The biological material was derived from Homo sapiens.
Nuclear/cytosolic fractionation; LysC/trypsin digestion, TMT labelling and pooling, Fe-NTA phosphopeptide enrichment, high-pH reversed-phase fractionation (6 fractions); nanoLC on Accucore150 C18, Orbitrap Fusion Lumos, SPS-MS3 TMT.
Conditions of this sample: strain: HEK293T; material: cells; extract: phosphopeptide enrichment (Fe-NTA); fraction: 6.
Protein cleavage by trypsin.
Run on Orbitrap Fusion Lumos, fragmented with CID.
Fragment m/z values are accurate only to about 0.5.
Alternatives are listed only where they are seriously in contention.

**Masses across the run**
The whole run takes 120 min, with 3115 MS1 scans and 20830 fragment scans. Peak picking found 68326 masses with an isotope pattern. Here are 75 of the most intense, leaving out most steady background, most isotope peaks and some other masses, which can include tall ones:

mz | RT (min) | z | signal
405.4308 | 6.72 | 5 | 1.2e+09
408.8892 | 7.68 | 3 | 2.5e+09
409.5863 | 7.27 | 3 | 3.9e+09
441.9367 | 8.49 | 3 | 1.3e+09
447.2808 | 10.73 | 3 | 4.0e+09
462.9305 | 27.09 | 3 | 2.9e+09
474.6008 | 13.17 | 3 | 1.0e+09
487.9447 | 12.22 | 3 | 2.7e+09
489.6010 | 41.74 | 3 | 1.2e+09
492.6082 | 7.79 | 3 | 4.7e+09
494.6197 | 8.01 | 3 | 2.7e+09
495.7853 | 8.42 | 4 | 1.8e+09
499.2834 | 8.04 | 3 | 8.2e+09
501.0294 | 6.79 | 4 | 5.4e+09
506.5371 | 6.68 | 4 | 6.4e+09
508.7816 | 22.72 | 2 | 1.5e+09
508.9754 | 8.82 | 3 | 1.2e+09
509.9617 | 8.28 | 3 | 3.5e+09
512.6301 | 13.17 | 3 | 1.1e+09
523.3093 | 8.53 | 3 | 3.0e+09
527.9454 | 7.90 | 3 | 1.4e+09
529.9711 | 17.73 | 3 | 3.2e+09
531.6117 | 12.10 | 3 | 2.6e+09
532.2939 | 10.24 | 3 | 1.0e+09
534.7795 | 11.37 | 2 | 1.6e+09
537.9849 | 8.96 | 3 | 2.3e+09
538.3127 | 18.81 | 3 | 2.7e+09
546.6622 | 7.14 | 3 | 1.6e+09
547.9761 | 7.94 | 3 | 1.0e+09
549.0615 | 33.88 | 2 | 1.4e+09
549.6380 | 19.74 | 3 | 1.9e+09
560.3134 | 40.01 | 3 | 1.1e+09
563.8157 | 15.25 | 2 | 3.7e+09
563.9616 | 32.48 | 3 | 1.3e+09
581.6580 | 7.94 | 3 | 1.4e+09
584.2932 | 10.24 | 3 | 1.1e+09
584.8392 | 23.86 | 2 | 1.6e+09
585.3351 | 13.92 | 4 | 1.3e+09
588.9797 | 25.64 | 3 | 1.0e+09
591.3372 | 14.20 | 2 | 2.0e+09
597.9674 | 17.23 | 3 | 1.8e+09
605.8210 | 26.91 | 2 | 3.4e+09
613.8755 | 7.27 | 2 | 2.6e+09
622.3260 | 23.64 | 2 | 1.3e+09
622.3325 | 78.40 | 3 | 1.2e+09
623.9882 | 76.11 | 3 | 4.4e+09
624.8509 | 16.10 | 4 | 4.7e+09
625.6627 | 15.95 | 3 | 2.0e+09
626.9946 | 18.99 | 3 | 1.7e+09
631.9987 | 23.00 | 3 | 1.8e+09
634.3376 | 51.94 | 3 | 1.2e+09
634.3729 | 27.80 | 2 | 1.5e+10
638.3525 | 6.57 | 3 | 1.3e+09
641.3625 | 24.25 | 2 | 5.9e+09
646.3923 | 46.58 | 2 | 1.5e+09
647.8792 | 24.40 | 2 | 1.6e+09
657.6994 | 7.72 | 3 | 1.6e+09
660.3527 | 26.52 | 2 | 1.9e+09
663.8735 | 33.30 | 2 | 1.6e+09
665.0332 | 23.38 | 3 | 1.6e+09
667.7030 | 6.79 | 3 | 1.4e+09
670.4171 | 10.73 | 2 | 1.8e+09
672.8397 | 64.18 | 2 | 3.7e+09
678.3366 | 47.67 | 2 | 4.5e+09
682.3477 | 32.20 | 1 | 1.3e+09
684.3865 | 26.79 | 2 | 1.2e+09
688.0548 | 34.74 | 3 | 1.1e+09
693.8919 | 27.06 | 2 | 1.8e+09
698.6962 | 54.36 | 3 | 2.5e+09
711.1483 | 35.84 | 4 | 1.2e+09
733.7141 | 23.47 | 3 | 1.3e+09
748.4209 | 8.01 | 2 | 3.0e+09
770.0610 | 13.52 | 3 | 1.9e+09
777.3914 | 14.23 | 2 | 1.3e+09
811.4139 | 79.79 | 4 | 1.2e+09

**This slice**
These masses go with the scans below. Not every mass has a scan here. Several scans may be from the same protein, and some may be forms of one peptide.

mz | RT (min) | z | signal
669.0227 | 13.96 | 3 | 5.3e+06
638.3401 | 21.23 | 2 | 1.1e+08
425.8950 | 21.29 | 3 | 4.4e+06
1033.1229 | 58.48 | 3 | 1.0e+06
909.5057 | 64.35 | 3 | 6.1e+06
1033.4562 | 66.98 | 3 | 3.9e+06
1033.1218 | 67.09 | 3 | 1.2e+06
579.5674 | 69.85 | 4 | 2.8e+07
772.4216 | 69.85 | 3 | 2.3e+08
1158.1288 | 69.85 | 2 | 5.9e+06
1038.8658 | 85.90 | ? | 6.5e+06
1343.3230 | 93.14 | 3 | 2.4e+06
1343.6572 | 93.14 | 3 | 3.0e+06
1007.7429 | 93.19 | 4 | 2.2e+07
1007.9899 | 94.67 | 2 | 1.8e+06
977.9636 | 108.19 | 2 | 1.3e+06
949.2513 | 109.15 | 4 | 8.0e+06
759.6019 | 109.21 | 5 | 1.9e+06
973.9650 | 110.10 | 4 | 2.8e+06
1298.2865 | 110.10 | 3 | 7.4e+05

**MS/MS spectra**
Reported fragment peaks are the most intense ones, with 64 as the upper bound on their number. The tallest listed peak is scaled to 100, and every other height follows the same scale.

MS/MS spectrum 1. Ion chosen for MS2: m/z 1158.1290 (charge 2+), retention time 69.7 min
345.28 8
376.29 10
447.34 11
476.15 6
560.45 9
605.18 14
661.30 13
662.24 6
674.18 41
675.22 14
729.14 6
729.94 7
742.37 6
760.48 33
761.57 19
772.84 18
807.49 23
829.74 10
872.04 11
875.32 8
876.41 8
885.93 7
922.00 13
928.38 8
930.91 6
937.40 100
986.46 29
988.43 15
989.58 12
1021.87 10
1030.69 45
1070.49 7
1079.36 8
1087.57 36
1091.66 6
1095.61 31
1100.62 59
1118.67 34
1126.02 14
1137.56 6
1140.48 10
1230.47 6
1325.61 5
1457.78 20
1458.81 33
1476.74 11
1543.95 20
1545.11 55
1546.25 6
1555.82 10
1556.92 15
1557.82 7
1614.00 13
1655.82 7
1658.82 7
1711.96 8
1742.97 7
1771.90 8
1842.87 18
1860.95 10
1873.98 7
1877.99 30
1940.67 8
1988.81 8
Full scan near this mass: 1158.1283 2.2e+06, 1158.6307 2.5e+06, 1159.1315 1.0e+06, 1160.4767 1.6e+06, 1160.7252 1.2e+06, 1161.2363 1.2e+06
Proposed sequence: (+229.16)-DMES(+79.97)PTK(+229.16)LDVTLAK(+229.16)
Estimated confidence: confident, 98%
Protein: Microtubule-associated protein 4 (MAP4, P27816)
Fragment assignments:
y1 +K(+229.16)	376.29
y2 +A	447.34
y3 +L	560.45
y4 +T	661.30
y5 +V	760.48
y6 +D	875.32
y7 +L	988.43
y10 +PTK(+229.16)	1543.95
y10^2	772.84
y13^2 +MES(+79.97)	986.46
b1 +(+229.16)-D	345.28
b2 +M	476.15
b3 +E	605.18
b9	1555.82
y5-H2O	742.37
y13-H3PO4^2	937.40
b4-H3PO4	674.18
b9-H3PO4	1457.78
b10-H3PO4	1556.92
b11-H3PO4^2	829.74
b12-H3PO4^2	885.93
b13-H3PO4^2	922.00
y4+i	662.24
b4-H3PO4+i	675.22
y5+i	761.57
b10-H3PO4+i	1557.82

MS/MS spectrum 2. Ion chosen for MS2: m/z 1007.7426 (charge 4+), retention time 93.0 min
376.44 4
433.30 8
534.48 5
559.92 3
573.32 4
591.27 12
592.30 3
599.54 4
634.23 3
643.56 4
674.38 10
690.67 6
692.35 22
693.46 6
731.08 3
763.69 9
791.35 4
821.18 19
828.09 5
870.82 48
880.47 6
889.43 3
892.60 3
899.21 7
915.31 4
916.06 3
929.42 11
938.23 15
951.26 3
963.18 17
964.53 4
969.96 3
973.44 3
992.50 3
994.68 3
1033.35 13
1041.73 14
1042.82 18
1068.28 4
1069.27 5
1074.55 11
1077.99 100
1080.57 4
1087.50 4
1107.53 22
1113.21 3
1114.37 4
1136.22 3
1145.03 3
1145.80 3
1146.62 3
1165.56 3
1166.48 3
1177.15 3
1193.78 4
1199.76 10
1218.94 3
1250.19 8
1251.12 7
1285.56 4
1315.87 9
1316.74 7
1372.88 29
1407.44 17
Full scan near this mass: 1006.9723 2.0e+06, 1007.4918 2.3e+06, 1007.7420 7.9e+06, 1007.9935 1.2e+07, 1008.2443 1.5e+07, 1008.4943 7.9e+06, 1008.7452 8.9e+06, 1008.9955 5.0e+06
Proposed sequence: (+229.16)-GISEDSHLESLQDVGQSAAPTFMIS(+79.97)PETVTGTGK(+229.16)
Estimated confidence: fairly confident, 95%
Protein: Microtubule-associated protein 4 (MAP4, P27816)
Fragment assignments:
y2 +GK(+229.16)	433.30
y4 +GT	591.27
y5 +T	692.35
y6 +V	791.35
y7 +T	892.60
y10 +S(+79.97)PE	1285.56
y16^2	973.44
y20^2	1145.03
y24^2	1372.88
b12^2	763.69
b13^2 +D	821.18
b14^2 +V	870.82
b16^2 +GQ	963.18
b18^2 +SA	1041.73
b19^2 +A	1077.99
b22^2 +PTF	1250.19
b23^2 +M	1315.87
y4-H2O	573.32
y5-H2O	674.38
y19-H2O^2	1107.53
b18-H2O^2 or b18-NH3^2	1033.35
y25-H2O^2 or y25-NH3^2	1407.44
y4+i	592.30
y5+i	693.46

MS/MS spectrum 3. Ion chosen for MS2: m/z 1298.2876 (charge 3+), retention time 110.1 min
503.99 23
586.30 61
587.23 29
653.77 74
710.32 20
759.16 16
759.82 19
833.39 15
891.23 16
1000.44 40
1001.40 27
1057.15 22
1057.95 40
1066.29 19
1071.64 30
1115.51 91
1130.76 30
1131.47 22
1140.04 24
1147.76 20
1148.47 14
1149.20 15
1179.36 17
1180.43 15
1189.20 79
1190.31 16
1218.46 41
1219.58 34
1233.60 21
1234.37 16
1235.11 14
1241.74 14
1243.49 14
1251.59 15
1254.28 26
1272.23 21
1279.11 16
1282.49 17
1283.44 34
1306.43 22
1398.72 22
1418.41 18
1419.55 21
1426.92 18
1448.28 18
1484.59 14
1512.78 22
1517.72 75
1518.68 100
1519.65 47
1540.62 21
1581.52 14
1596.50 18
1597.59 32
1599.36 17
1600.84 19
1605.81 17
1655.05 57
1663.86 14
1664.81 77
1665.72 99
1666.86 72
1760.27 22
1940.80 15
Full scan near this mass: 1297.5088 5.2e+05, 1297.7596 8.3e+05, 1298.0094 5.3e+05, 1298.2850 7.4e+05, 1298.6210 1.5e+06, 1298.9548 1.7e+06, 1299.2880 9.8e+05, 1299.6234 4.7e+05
Proposed sequence: (+229.16)-MYHDDDLADLVFPSSATADTS(+79.97)IFAGQNDPLK(+229.16)
Estimated confidence: doubtful, 30%
Next best: (+229.16)-MYHDDDLADLVFPSS(+79.97)ATADTSIFAGQNDPLK(+229.16) [doubtful, 15%]; (+229.16)-MYHDDDLADLVFPSSATADT(+79.97)SIFAGQNDPLK(+229.16) [doubtful, 15%]; (+229.16)-MYHDDDLADLVFPSSAT(+79.97)ADTSIFAGQNDPLK(+229.16) [doubtful, 15%]; another sequence or form [doubtful, 25%]
The peaks do not settle the modification site.
Protein: Microtubule-associated protein 4 (MAP4, P27816), if the peptide is right
Fragment assignments under the best match:
y3 +PLK(+229.16)	586.30
y7	1000.44
y8 +A	1071.64
y9 +F	1218.46
y19^2	1115.51
b5	891.23
b6^2 +D	503.99
b9^2 +LAD	653.77
b10 +L	1418.41
b10^2	710.32
b11 +V	1517.72
b12 +F	1664.81
b12^2	833.39
b19^2	1147.76
b27^2	1596.50
b25-H3PO4^2	1426.92
y19-H3PO4^2 or y18^2	1066.29
y3+i	587.23
y7+i	1001.40
y9+i	1219.58

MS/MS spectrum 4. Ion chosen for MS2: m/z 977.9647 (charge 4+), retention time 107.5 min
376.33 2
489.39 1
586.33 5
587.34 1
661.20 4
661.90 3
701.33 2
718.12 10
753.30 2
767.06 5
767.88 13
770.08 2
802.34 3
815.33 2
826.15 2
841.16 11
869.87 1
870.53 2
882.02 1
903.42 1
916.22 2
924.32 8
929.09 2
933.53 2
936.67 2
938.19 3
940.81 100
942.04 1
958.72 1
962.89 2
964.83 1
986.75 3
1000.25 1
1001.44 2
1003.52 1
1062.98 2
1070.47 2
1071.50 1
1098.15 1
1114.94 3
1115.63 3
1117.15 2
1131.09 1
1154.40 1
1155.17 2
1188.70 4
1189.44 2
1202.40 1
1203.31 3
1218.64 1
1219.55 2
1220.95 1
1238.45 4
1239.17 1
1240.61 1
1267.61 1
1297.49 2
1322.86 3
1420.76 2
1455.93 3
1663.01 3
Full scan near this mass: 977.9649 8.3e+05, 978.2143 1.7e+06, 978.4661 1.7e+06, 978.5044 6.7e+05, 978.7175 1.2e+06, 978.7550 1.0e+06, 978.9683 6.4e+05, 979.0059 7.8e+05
Proposed sequence: (+229.16)-M(+15.99)YHDDDLADLVFPSSATADTS(+79.97)IFAGQNDPLK(+229.16)
Estimated confidence: doubtful, 30%
Next best: (+229.16)-M(+15.99)YHDDDLADLVFPSSATADT(+79.97)SIFAGQNDPLK(+229.16) [doubtful, 20%]; (+229.16)-M(+15.99)YHDDDLADLVFPS(+79.97)SATADTSIFAGQNDPLK(+229.16) [doubtful, 20%]; (+229.16)-M(+15.99)YHDDDLADLVFPSS(+79.97)ATADTSIFAGQNDPLK(+229.16) [doubtful, 15%]
The peaks do not settle the modification site.
Protein: Microtubule-associated protein 4 (MAP4, P27816)
Fragment assignments under the best match:
y3 +PLK(+229.16)	586.33
y5 +ND	815.33
y19^2	1114.94
y21^2 +VF	1238.45
b9^2	661.20
b10^2 +L	718.12
b12^2 +VF	841.16
b17^2	1062.98
b14-H2O^2	924.32
y3+i	587.34

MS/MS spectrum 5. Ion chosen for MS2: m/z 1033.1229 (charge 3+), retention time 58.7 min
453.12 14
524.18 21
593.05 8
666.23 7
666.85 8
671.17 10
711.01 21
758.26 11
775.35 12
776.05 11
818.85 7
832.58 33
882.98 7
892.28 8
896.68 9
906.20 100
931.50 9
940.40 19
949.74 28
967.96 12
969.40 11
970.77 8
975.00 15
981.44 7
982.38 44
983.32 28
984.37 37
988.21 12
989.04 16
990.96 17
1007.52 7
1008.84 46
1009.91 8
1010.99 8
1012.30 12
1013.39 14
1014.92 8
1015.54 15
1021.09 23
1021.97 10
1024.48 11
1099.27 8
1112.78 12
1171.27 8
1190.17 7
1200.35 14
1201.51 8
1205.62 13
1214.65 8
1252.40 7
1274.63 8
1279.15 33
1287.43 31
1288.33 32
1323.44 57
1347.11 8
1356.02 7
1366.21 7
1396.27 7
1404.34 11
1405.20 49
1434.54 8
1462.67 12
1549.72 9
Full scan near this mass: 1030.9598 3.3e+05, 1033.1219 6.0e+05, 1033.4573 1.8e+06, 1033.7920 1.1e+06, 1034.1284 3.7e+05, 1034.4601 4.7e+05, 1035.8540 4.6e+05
Proposed sequence: (+229.16)-SHTVTTTASSFAENFSTSSS(+79.97)SFAYDR
Estimated confidence: doubtful, 35%
Next best: (+229.16)-SHTVTTTASSFAENFSTSS(+79.97)SSFAYDR [doubtful, 30%]; (+229.16)-SHTVTTTASSFAENFSTS(+79.97)SSSFAYDR [doubtful, 10%]; (+229.16)-SHTVTTTASSFAENFSTSSSS(+79.97)FAYDR [doubtful, 10%]
The peaks do not settle the modification site.
Protein: CKLF-like MARVEL transmembrane domain-containing protein 8 (CMTM8, Q8IZV2)
Fragment assignments under the best match:
y3 +YDR	453.12
y4 +A	524.18
y5 +F	671.17
y6 +S	758.26
y8 +SS(+79.97)	1012.30
y9 +S	1099.27
y10 +T	1200.35
y11 +S	1287.43
y12 +F	1434.54
b12^2	711.01
b13 +E	1549.72
b14^2 +N	832.58
b15^2 +F	906.20
b16^2 +S	949.74
b23^2	1323.44
b17-H2O^2	990.96
b24-H3PO4^2	1356.02
y10+i	1201.51

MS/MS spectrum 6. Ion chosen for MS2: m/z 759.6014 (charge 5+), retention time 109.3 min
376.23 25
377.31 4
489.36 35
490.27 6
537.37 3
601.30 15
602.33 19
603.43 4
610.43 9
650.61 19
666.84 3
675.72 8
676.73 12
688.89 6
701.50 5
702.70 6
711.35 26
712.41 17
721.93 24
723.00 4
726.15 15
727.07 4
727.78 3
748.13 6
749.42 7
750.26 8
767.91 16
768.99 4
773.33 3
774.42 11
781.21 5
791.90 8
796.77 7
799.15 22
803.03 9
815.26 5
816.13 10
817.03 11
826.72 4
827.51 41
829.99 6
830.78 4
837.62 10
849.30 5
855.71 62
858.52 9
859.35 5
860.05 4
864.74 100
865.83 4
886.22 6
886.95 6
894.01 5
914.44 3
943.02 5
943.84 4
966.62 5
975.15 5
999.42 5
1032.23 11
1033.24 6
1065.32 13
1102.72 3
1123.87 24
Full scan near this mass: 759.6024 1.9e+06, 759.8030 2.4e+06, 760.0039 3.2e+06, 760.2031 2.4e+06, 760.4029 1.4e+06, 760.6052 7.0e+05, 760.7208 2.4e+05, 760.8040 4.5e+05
Proposed sequence: (+229.16)-DMSPLSETEMALGK(+229.16)DVT(+79.97)PPPETEVVLIK(+229.16)
Estimated confidence: leaning, 80%
Next best: (+229.16)-DMSPLSETEMALGK(+229.16)DVTPPPET(+79.97)EVVLIK(+229.16) [doubtful, 5%]; another sequence or form [doubtful, 15%]
The peaks do not settle the modification site.
Protein: Microtubule-associated protein 4 (MAP4, P27816)
Fragment assignments under the best match:
y1 +K(+229.16)	376.23
y2 +I	489.36
y3 +L	602.33
y4 +V	701.50
y11^2	726.15
b5	773.33
b9^2	610.43
b11^2 +MA	711.35
b17-H3PO4^2	1123.87
b12^2 or y12-H3PO4^2	767.91
y1+i	377.31
y2+i	490.27
y3+i	603.43

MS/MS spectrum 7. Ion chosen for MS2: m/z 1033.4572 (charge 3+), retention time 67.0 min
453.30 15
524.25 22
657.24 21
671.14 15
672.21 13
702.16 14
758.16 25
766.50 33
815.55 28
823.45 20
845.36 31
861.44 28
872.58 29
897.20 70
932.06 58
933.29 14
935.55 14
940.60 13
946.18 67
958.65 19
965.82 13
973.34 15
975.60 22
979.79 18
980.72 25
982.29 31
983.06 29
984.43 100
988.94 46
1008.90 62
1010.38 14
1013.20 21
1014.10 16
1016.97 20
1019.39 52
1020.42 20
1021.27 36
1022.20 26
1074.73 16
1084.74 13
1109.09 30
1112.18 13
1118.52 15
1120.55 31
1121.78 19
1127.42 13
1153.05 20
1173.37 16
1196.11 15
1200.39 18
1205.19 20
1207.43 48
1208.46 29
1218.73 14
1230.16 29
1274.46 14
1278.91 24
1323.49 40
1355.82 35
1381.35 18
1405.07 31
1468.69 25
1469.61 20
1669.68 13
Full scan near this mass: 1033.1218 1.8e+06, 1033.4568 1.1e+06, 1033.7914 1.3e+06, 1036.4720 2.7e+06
Proposed sequence: (+229.16)-SHTVTTTASS(+79.97)FAENFSTSSSSFAYDR isolated at M+1
Estimated confidence: doubtful, 30%
Next best: (+229.16)-SHTVTTTAS(+79.97)SFAENFSTSSSSFAYDR isolated at M+1 [doubtful, 20%]; (+229.16)-S(+79.97)HTVTTTASSFAENFSTSSSSFAYDR isolated at M+1 [doubtful, 10%]; (+229.16)-SHTVTT(+79.97)TASSFAENFSTSSSSFAYDR isolated at M+1 [doubtful, 10%]; another sequence or form [doubtful, 30%]
The peaks do not settle the modification site.
Protein: CKLF-like MARVEL transmembrane domain-containing protein 8 (CMTM8, Q8IZV2), if the peptide is right
Fragment assignments under the best match:
y3 +YDR	453.30
y4 +A	524.25
y5 +F	671.14
y6 +S	758.16
y7 +S	845.36
y8 +S	932.06
y9 +S	1019.39
y10 +T	1120.55
y11 +S	1207.43
y13 +NF	1468.69
b13^2	815.55
b14^2 +N	872.58
b15^2 +F	946.18
b19^2	1127.42
b23^2	1323.49
b24^2 +Y	1405.07
b13-H3PO4^2	766.50
b14-H3PO4^2	823.45
b15-H3PO4^2	897.20
b16-H3PO4^2	940.60
b21-H2O^2	1205.19
b24-H3PO4^2	1355.82
y9+i	1020.42
y11+i	1208.46
y13+i	1469.61

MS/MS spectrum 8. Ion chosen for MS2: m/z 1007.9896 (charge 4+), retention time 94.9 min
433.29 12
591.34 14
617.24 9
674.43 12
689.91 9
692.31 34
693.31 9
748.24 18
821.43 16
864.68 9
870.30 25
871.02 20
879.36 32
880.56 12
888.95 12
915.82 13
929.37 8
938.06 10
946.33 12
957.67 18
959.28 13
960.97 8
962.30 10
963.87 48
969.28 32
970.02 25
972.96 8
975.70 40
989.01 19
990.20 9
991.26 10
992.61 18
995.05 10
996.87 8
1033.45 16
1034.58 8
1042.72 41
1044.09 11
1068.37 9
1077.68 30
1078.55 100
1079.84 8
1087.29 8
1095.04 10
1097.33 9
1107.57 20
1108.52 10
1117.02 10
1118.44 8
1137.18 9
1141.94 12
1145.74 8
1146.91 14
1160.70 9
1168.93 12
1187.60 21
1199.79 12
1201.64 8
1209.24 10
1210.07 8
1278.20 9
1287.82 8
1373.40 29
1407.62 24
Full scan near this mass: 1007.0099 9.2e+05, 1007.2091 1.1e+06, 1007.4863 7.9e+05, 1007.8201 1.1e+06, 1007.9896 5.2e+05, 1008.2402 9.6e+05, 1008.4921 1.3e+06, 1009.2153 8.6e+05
Proposed sequence: (+229.16)-GISEDSHLESLQ(+0.98)DVGQSAAPTFMIS(+79.97)PETVTGTGK(+229.16)
Estimated confidence: tentative, 45%
Next best: (+229.16)-GISEDSHLESLQDVGQSAAPTFMIS(+79.97)PETVTGTGK(+229.16) isolated at M+1 [doubtful, 25%]; (+229.16)-GISEDSHLESLQDVGQ(+0.98)SAAPTFMIS(+79.97)PETVTGTGK(+229.16) [doubtful, 10%]; another sequence or form [doubtful, 20%]
The 1 Da shift has two readings: isotope or deamidation.
Protein: Microtubule-associated protein 4 (MAP4, P27816)
Fragment assignments under the best match:
y2 +GK(+229.16)	433.29
y4 +GT	591.34
y5 +T	692.31
y9	1118.44
y15^2	938.06
y24^2	1373.40
b8	1068.37
b13^2	821.43
b14^2 +V	871.02
b16^2 +GQ	963.87
b18^2 +SA	1042.72
b19^2 +A	1077.68
y5-H2O	674.43
y10-H3PO4	1187.60
y5+i	693.31

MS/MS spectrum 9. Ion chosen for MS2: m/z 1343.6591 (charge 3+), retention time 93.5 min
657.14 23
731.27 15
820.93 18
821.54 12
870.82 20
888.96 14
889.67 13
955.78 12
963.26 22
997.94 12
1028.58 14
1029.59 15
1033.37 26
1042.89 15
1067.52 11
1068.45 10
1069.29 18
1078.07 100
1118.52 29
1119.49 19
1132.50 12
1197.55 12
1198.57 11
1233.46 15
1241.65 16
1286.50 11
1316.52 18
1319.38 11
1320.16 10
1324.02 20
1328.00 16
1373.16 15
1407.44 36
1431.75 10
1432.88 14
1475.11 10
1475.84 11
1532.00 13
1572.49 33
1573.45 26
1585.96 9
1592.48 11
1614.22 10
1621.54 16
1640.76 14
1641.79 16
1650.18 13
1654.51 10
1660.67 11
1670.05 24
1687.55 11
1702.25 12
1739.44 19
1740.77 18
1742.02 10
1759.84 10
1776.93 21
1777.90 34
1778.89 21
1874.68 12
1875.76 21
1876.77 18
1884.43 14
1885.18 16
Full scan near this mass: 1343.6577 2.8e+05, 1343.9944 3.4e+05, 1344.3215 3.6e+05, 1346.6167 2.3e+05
Proposed sequence: (+229.16)-GISEDSHLESLQDVGQSAAPTFMIS(+79.97)PETVTGTGK(+229.16) isolated at M+1
Estimated confidence: tentative, 45%
Next best: (+229.16)-GISEDSHLESLQDVGQSAAPTFMISPETVT(+79.97)GTGK(+229.16) isolated at M+1 [doubtful, 10%]; (+229.16)-GISEDSHLESLQDVGQSAAPTFMISPETVTGT(+79.97)GK(+229.16) isolated at M+1 [doubtful, 10%]; (+229.16)-GISEDSHLESLQDVGQSAAPTFMISPET(+79.97)VTGTGK(+229.16) isolated at M+1 [doubtful, 10%]; another sequence or form [doubtful, 25%]
The peaks do not settle the modification site.
Protein: Microtubule-associated protein 4 (MAP4, P27816), if the peptide is right
Fragment assignments under the best match:
y9	1118.52
y14	1777.90
y15 +P	1874.68
y23^2	1316.52
b5	731.27
b9	1197.55
b13	1640.76
b13^2	820.93
y14-H2O	1759.84
y15-H3PO4	1776.93
y19-H3PO4^2 or y29-H3PO4^3	1067.52
y12-H3PO4 or y26-H3PO4^2	1431.75
y9+i	1119.49
b9+i	1198.57
b13+i	1641.79
y14+i	1778.89

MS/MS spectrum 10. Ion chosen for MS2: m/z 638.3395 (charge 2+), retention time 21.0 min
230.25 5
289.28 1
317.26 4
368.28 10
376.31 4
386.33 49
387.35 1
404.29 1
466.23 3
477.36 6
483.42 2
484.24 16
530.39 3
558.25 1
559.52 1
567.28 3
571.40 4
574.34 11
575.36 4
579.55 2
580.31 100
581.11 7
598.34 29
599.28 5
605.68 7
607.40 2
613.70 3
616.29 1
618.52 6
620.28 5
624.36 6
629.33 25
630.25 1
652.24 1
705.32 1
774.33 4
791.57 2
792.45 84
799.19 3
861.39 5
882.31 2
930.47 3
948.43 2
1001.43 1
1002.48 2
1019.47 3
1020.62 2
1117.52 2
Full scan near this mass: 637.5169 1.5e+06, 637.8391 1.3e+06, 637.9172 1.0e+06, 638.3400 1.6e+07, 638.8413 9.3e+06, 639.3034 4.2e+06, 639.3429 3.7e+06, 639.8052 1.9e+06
Proposed sequence: (+229.16)-SS(+79.97)PAFTK(+229.16)
Estimated confidence: confident, 98%
Protein: Ubiquitin thioesterase OTU1 (YOD1, Q5VVQ6)
Fragment assignments:
y1 +K(+229.16)	376.31
y2 +T	477.36
y3 +F	624.36
y5 +PA	792.45
b1 +(+229.16)-S	317.26
b2 +S(+79.97)	484.24
y6-H3PO4	861.39
b2-H3PO4	386.33
b2-H2O	466.23
b3-H3PO4	483.42
p-H2O^2	629.33
b2-H3PO4+i	387.35

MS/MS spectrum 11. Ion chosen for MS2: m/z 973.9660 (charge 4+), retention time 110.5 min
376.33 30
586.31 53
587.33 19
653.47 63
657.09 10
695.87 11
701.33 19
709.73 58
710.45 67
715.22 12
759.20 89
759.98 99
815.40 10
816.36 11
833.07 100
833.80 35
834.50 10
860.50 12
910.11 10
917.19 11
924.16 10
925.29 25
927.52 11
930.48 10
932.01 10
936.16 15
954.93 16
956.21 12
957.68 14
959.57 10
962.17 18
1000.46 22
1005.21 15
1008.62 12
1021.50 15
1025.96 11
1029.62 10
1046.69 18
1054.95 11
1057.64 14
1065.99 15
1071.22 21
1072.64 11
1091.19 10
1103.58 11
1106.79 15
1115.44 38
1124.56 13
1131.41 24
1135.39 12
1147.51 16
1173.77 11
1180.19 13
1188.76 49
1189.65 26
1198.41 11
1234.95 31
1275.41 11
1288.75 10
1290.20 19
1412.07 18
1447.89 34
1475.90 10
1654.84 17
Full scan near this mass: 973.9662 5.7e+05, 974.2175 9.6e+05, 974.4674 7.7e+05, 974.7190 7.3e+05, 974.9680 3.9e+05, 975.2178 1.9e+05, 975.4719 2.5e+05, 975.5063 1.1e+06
Proposed sequence: (+229.16)-MYHDDDLADLVFPSSATADTS(+79.97)IFAGQNDPLK(+229.16)
Estimated confidence: leaning, 75%
Next best: (+229.16)-MYHDDDLADLVFPSSATADT(+79.97)SIFAGQNDPLK(+229.16) [doubtful, 10%]; (+229.16)-MYHDDDLADLVFPSS(+79.97)ATADTSIFAGQNDPLK(+229.16) [doubtful, 5%]
The peaks do not settle the modification site.
Protein: Microtubule-associated protein 4 (MAP4, P27816)
Fragment assignments under the best match:
y1 +K(+229.16)	376.33
y3 +PL	586.31
y4 +D	701.33
y5 +N	815.40
y7 +GQ	1000.46
y19^2	1115.44
y20^2 +F	1188.76
b9^2	653.47
b10^2 +L	709.73
b11^2 +V	759.20
b12^2 +F	833.07
b17^2	1054.95
b19^2 +AD	1147.51
b20^2 +T	1198.41
b23^2 +S(+79.97)IF	1412.07
b25^2 +AG	1475.90
y16-H3PO4^2	930.48
y19-H3PO4^2	1065.99
b15-H2O^2	959.57
y3+i	587.33

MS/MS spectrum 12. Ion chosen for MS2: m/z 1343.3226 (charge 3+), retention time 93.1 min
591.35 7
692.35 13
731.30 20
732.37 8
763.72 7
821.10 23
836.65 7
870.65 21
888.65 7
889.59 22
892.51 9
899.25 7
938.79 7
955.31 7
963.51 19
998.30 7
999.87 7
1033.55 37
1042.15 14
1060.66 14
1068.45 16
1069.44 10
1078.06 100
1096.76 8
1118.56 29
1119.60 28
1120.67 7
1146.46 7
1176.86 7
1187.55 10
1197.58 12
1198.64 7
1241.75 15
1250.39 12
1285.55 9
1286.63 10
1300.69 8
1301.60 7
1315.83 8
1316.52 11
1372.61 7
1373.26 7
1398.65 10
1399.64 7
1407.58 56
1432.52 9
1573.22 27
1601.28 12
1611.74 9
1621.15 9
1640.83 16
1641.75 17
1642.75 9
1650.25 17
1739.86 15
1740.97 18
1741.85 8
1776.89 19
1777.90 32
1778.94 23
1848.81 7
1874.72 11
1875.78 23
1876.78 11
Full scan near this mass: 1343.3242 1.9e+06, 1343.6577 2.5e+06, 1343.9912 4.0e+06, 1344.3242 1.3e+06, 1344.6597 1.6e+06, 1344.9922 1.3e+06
Same neutral mass as scan 2, in a different charge state and at about the same time. Recurring here: scan 2's b13^2, b14^2, b18^2, b22^2, y4, y5, y7 and y10.
Proposed sequence: (+229.16)-GISEDSHLESLQDVGQSAAPTFMIS(+79.97)PETVTGTGK(+229.16)
Estimated confidence: fairly confident, 95%
Protein: Microtubule-associated protein 4 (MAP4, P27816)
Fragment assignments:
y4	591.35
y5 +T	692.35
y7 +TV	892.51
y9 +PE	1118.56
y10 +S(+79.97)	1285.55
y11 +I	1398.65
y14 +TFM	1777.90
y14^2	889.59
y15 +P	1874.72
y23^2	1316.52
b5	731.30
b7 +SH	955.31
b8 +L	1068.45
b9 +E	1197.58
b13	1640.83
b13^2	821.10
b14 +V	1739.86
b14^2	870.65
b18^2	1042.15
b22^2	1250.39
y10-H3PO4	1187.55
y11-H3PO4	1300.69
y15-H3PO4	1776.89
y17-H2O^2	999.87
y25-H2O^2 or y25-NH3^2	1407.58
b5+i	732.37
b8+i	1069.44
b9+i	1198.64
y11-H3PO4+i	1301.60
y11+i	1399.64
b13+i	1641.75
b14+i	1740.97
y14+i	1778.94

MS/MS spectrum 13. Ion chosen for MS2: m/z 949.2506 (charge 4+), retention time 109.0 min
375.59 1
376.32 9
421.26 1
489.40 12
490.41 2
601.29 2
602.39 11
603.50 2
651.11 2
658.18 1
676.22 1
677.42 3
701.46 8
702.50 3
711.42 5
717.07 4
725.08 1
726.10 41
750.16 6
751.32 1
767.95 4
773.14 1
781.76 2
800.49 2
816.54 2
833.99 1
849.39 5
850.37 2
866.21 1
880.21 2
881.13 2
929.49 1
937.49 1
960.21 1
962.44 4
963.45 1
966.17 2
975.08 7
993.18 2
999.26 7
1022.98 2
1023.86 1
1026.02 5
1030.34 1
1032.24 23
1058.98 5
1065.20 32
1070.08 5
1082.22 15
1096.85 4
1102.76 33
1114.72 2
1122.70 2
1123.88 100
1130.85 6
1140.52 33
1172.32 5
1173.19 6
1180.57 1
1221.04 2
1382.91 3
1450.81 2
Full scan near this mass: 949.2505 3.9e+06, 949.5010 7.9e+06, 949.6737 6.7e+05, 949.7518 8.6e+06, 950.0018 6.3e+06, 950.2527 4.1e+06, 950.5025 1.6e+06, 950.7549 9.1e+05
Proposed sequence: (+229.16)-DMSPLSETEMALGK(+229.16)DVT(+79.97)PPPETEVVLIK(+229.16)
Estimated confidence: leaning, 70%
Next best: (+229.16)-DMS(+79.97)PLSETEMALGK(+229.16)DVTPPPETEVVLIK(+229.16) [doubtful, 15%]; (+229.16)-DMSPLS(+79.97)ETEMALGK(+229.16)DVTPPPETEVVLIK(+229.16) [doubtful, 10%]
The peaks do not settle the modification site.
Protein: Microtubule-associated protein 4 (MAP4, P27816)
Fragment assignments under the best match:
y1 +K(+229.16)	376.32
y2 +I	489.40
y3 +L	602.39
y4 +V	701.46
y5 +V	800.49
y10^2	677.42
y11^2 +P	726.10
y12^2 +T(+79.97)	816.54
y16^2	1130.85
b14^2	975.08
b16^2 +DV	1082.22
b21^2	1382.91
b17-H3PO4^2	1123.88
b18-H3PO4^2	1172.32
y2+i	490.41
y3+i	603.50
y4+i	702.50

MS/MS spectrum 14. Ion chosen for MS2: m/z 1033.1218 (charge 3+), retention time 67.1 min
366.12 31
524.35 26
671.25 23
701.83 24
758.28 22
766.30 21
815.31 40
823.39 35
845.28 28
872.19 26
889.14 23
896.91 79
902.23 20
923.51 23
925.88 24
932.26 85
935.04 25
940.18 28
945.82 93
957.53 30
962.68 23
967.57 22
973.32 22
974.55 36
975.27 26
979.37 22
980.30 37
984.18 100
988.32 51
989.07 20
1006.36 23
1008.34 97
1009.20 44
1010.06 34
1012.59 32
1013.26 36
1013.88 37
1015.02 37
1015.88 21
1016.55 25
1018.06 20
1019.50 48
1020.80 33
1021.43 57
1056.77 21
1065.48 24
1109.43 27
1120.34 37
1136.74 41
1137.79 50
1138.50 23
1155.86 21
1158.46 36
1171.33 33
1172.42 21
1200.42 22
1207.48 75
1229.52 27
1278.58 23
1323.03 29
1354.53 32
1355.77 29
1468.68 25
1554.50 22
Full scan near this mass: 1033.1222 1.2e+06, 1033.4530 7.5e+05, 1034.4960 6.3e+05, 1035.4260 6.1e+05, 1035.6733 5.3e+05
Proposed sequence: (+229.16)-SHTVTTTASS(+79.97)FAENFSTSSSSFAYDR
Estimated confidence: tentative, 45%
Next best: (+229.16)-SHTVTTTAS(+79.97)SFAENFSTSSSSFAYDR [doubtful, 30%]; (+229.16)-S(+79.97)HTVTTTASSFAENFSTSSSSFAYDR [doubtful, 10%]; another sequence or form [doubtful, 15%]
The peaks do not settle the modification site.
Protein: CKLF-like MARVEL transmembrane domain-containing protein 8 (CMTM8, Q8IZV2), if the peptide is right
Fragment assignments under the best match:
y4	524.35
y5 +F	671.25
y6 +S	758.28
y7 +S	845.28
y8 +S	932.26
y9 +S	1019.50
y10 +T	1120.34
y11 +S	1207.48
y12 +F	1354.53
y13 +N	1468.68
b7	957.53
b13^2	815.31
b14^2 +N	872.19
b15^2 +F	945.82
b12-H3PO4^2	701.83
b13-H3PO4^2	766.30
b14-H3PO4^2	823.39
b15-H3PO4^2	896.91
b22-H2O^2	1278.58
b23^2 or y24^2	1323.03

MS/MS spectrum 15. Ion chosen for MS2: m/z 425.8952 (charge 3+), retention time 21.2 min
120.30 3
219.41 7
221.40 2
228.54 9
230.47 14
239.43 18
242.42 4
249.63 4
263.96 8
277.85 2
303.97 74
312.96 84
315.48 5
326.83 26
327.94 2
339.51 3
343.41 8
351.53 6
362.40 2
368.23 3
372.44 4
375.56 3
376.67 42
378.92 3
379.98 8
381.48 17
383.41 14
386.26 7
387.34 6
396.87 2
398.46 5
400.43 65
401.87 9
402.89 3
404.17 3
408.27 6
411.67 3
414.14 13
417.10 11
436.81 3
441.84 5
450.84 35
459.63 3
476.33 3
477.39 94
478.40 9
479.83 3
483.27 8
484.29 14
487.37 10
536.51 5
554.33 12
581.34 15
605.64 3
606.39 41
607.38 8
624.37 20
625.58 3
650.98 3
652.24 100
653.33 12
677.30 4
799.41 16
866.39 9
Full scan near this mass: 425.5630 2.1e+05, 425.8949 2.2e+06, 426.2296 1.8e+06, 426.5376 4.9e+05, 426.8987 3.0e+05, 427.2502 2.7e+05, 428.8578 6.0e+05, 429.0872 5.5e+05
Same neutral mass as scan 10, in a different charge state and at about the same time. Recurring here: scan 10's b2, y2 and y3.
Proposed sequence: (+229.16)-SS(+79.97)PAFTK(+229.16)
Estimated confidence: leaning, 80%
Next best: (+229.16)-S(+79.97)SPAFTK(+229.16) [doubtful, 20%]
The peaks do not settle the modification site.
Protein: Ubiquitin thioesterase OTU1 (YOD1, Q5VVQ6)
Fragment assignments under the best match:
y2 +TK(+229.16)	477.39
y2^2	239.43
y3 +F	624.37
y3^2	312.96
y5^2 +PA	396.87
b2 +(+229.16)-SS(+79.97)	484.29
b3 +P	581.34
b4 +A	652.24
b4^2	326.83
b5 +F	799.41
b5^2	400.43
b6^2 +T	450.84
b2-H3PO4	386.26
b3-H3PO4	483.27
b4-H3PO4	554.33
b4-H3PO4^2	277.85
b6-H3PO4^2	401.87
y2+i	478.40
b4+i	653.33

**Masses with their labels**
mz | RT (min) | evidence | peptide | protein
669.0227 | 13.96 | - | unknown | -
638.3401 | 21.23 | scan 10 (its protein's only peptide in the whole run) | (+229.16)-SS(+79.97)PAFTK(+229.16) | YOD1 (rests on one peptide)
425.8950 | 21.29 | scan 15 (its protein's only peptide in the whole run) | (+229.16)-SS(+79.97)PAFTK(+229.16) (site uncertain) | YOD1 (rests on one peptide)
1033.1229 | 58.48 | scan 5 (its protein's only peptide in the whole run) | (+229.16)-SHTVTTTASSFAENFSTSSS(+79.97)SFAYDR (site uncertain) | CMTM8 (rests on one peptide)
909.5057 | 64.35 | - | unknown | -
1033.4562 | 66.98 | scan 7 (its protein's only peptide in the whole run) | (+229.16)-SHTVTTTASS(+79.97)FAENFSTSSSSFAYDR isolated at M+1 (only a guess) | CMTM8, if the peptide is right (rests on one peptide)
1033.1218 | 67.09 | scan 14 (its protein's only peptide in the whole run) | (+229.16)-SHTVTTTASS(+79.97)FAENFSTSSSSFAYDR (only a guess) | CMTM8, if the peptide is right (rests on one peptide)
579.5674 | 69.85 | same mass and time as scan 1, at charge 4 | (+229.16)-DMES(+79.97)PTK(+229.16)LDVTLAK(+229.16) | MAP4
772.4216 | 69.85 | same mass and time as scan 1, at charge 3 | (+229.16)-DMES(+79.97)PTK(+229.16)LDVTLAK(+229.16) | MAP4
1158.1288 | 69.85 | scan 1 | (+229.16)-DMES(+79.97)PTK(+229.16)LDVTLAK(+229.16) | MAP4
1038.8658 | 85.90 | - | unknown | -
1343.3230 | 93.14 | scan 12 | (+229.16)-GISEDSHLESLQDVGQSAAPTFMIS(+79.97)PETVTGTGK(+229.16) | MAP4
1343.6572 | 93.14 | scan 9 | (+229.16)-GISEDSHLESLQDVGQSAAPTFMIS(+79.97)PETVTGTGK(+229.16) isolated at M+1 (only a guess) | MAP4, if the peptide is right
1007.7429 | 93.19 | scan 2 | (+229.16)-GISEDSHLESLQDVGQSAAPTFMIS(+79.97)PETVTGTGK(+229.16) | MAP4
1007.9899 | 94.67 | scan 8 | (+229.16)-GISEDSHLESLQ(+0.98)DVGQSAAPTFMIS(+79.97)PETVTGTGK(+229.16) (uncertain) | MAP4
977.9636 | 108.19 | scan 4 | (+229.16)-M(+15.99)YHDDDLADLVFPSSATADTS(+79.97)IFAGQNDPLK(+229.16) (site uncertain) | MAP4
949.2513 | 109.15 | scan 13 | (+229.16)-DMSPLSETEMALGK(+229.16)DVT(+79.97)PPPETEVVLIK(+229.16) (site uncertain) | MAP4
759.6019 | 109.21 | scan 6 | (+229.16)-DMSPLSETEMALGK(+229.16)DVT(+79.97)PPPETEVVLIK(+229.16) (site uncertain) | MAP4
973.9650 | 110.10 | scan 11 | (+229.16)-MYHDDDLADLVFPSSATADTS(+79.97)IFAGQNDPLK(+229.16) (site uncertain) | MAP4
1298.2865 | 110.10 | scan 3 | (+229.16)-MYHDDDLADLVFPSSATADTS(+79.97)IFAGQNDPLK(+229.16) (only a guess) | MAP4, if the peptide is right

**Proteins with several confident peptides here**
- Scans 1, 2, 4, 6, 8, 11, 12 and 13: 4 peptides of Microtubule-associated protein 4 (MAP4, P27816). These scans cover residues 143-173, 277-290, 505-532 and 600-633 of its 1152 residues. Scans 3 and 9 may belong here too.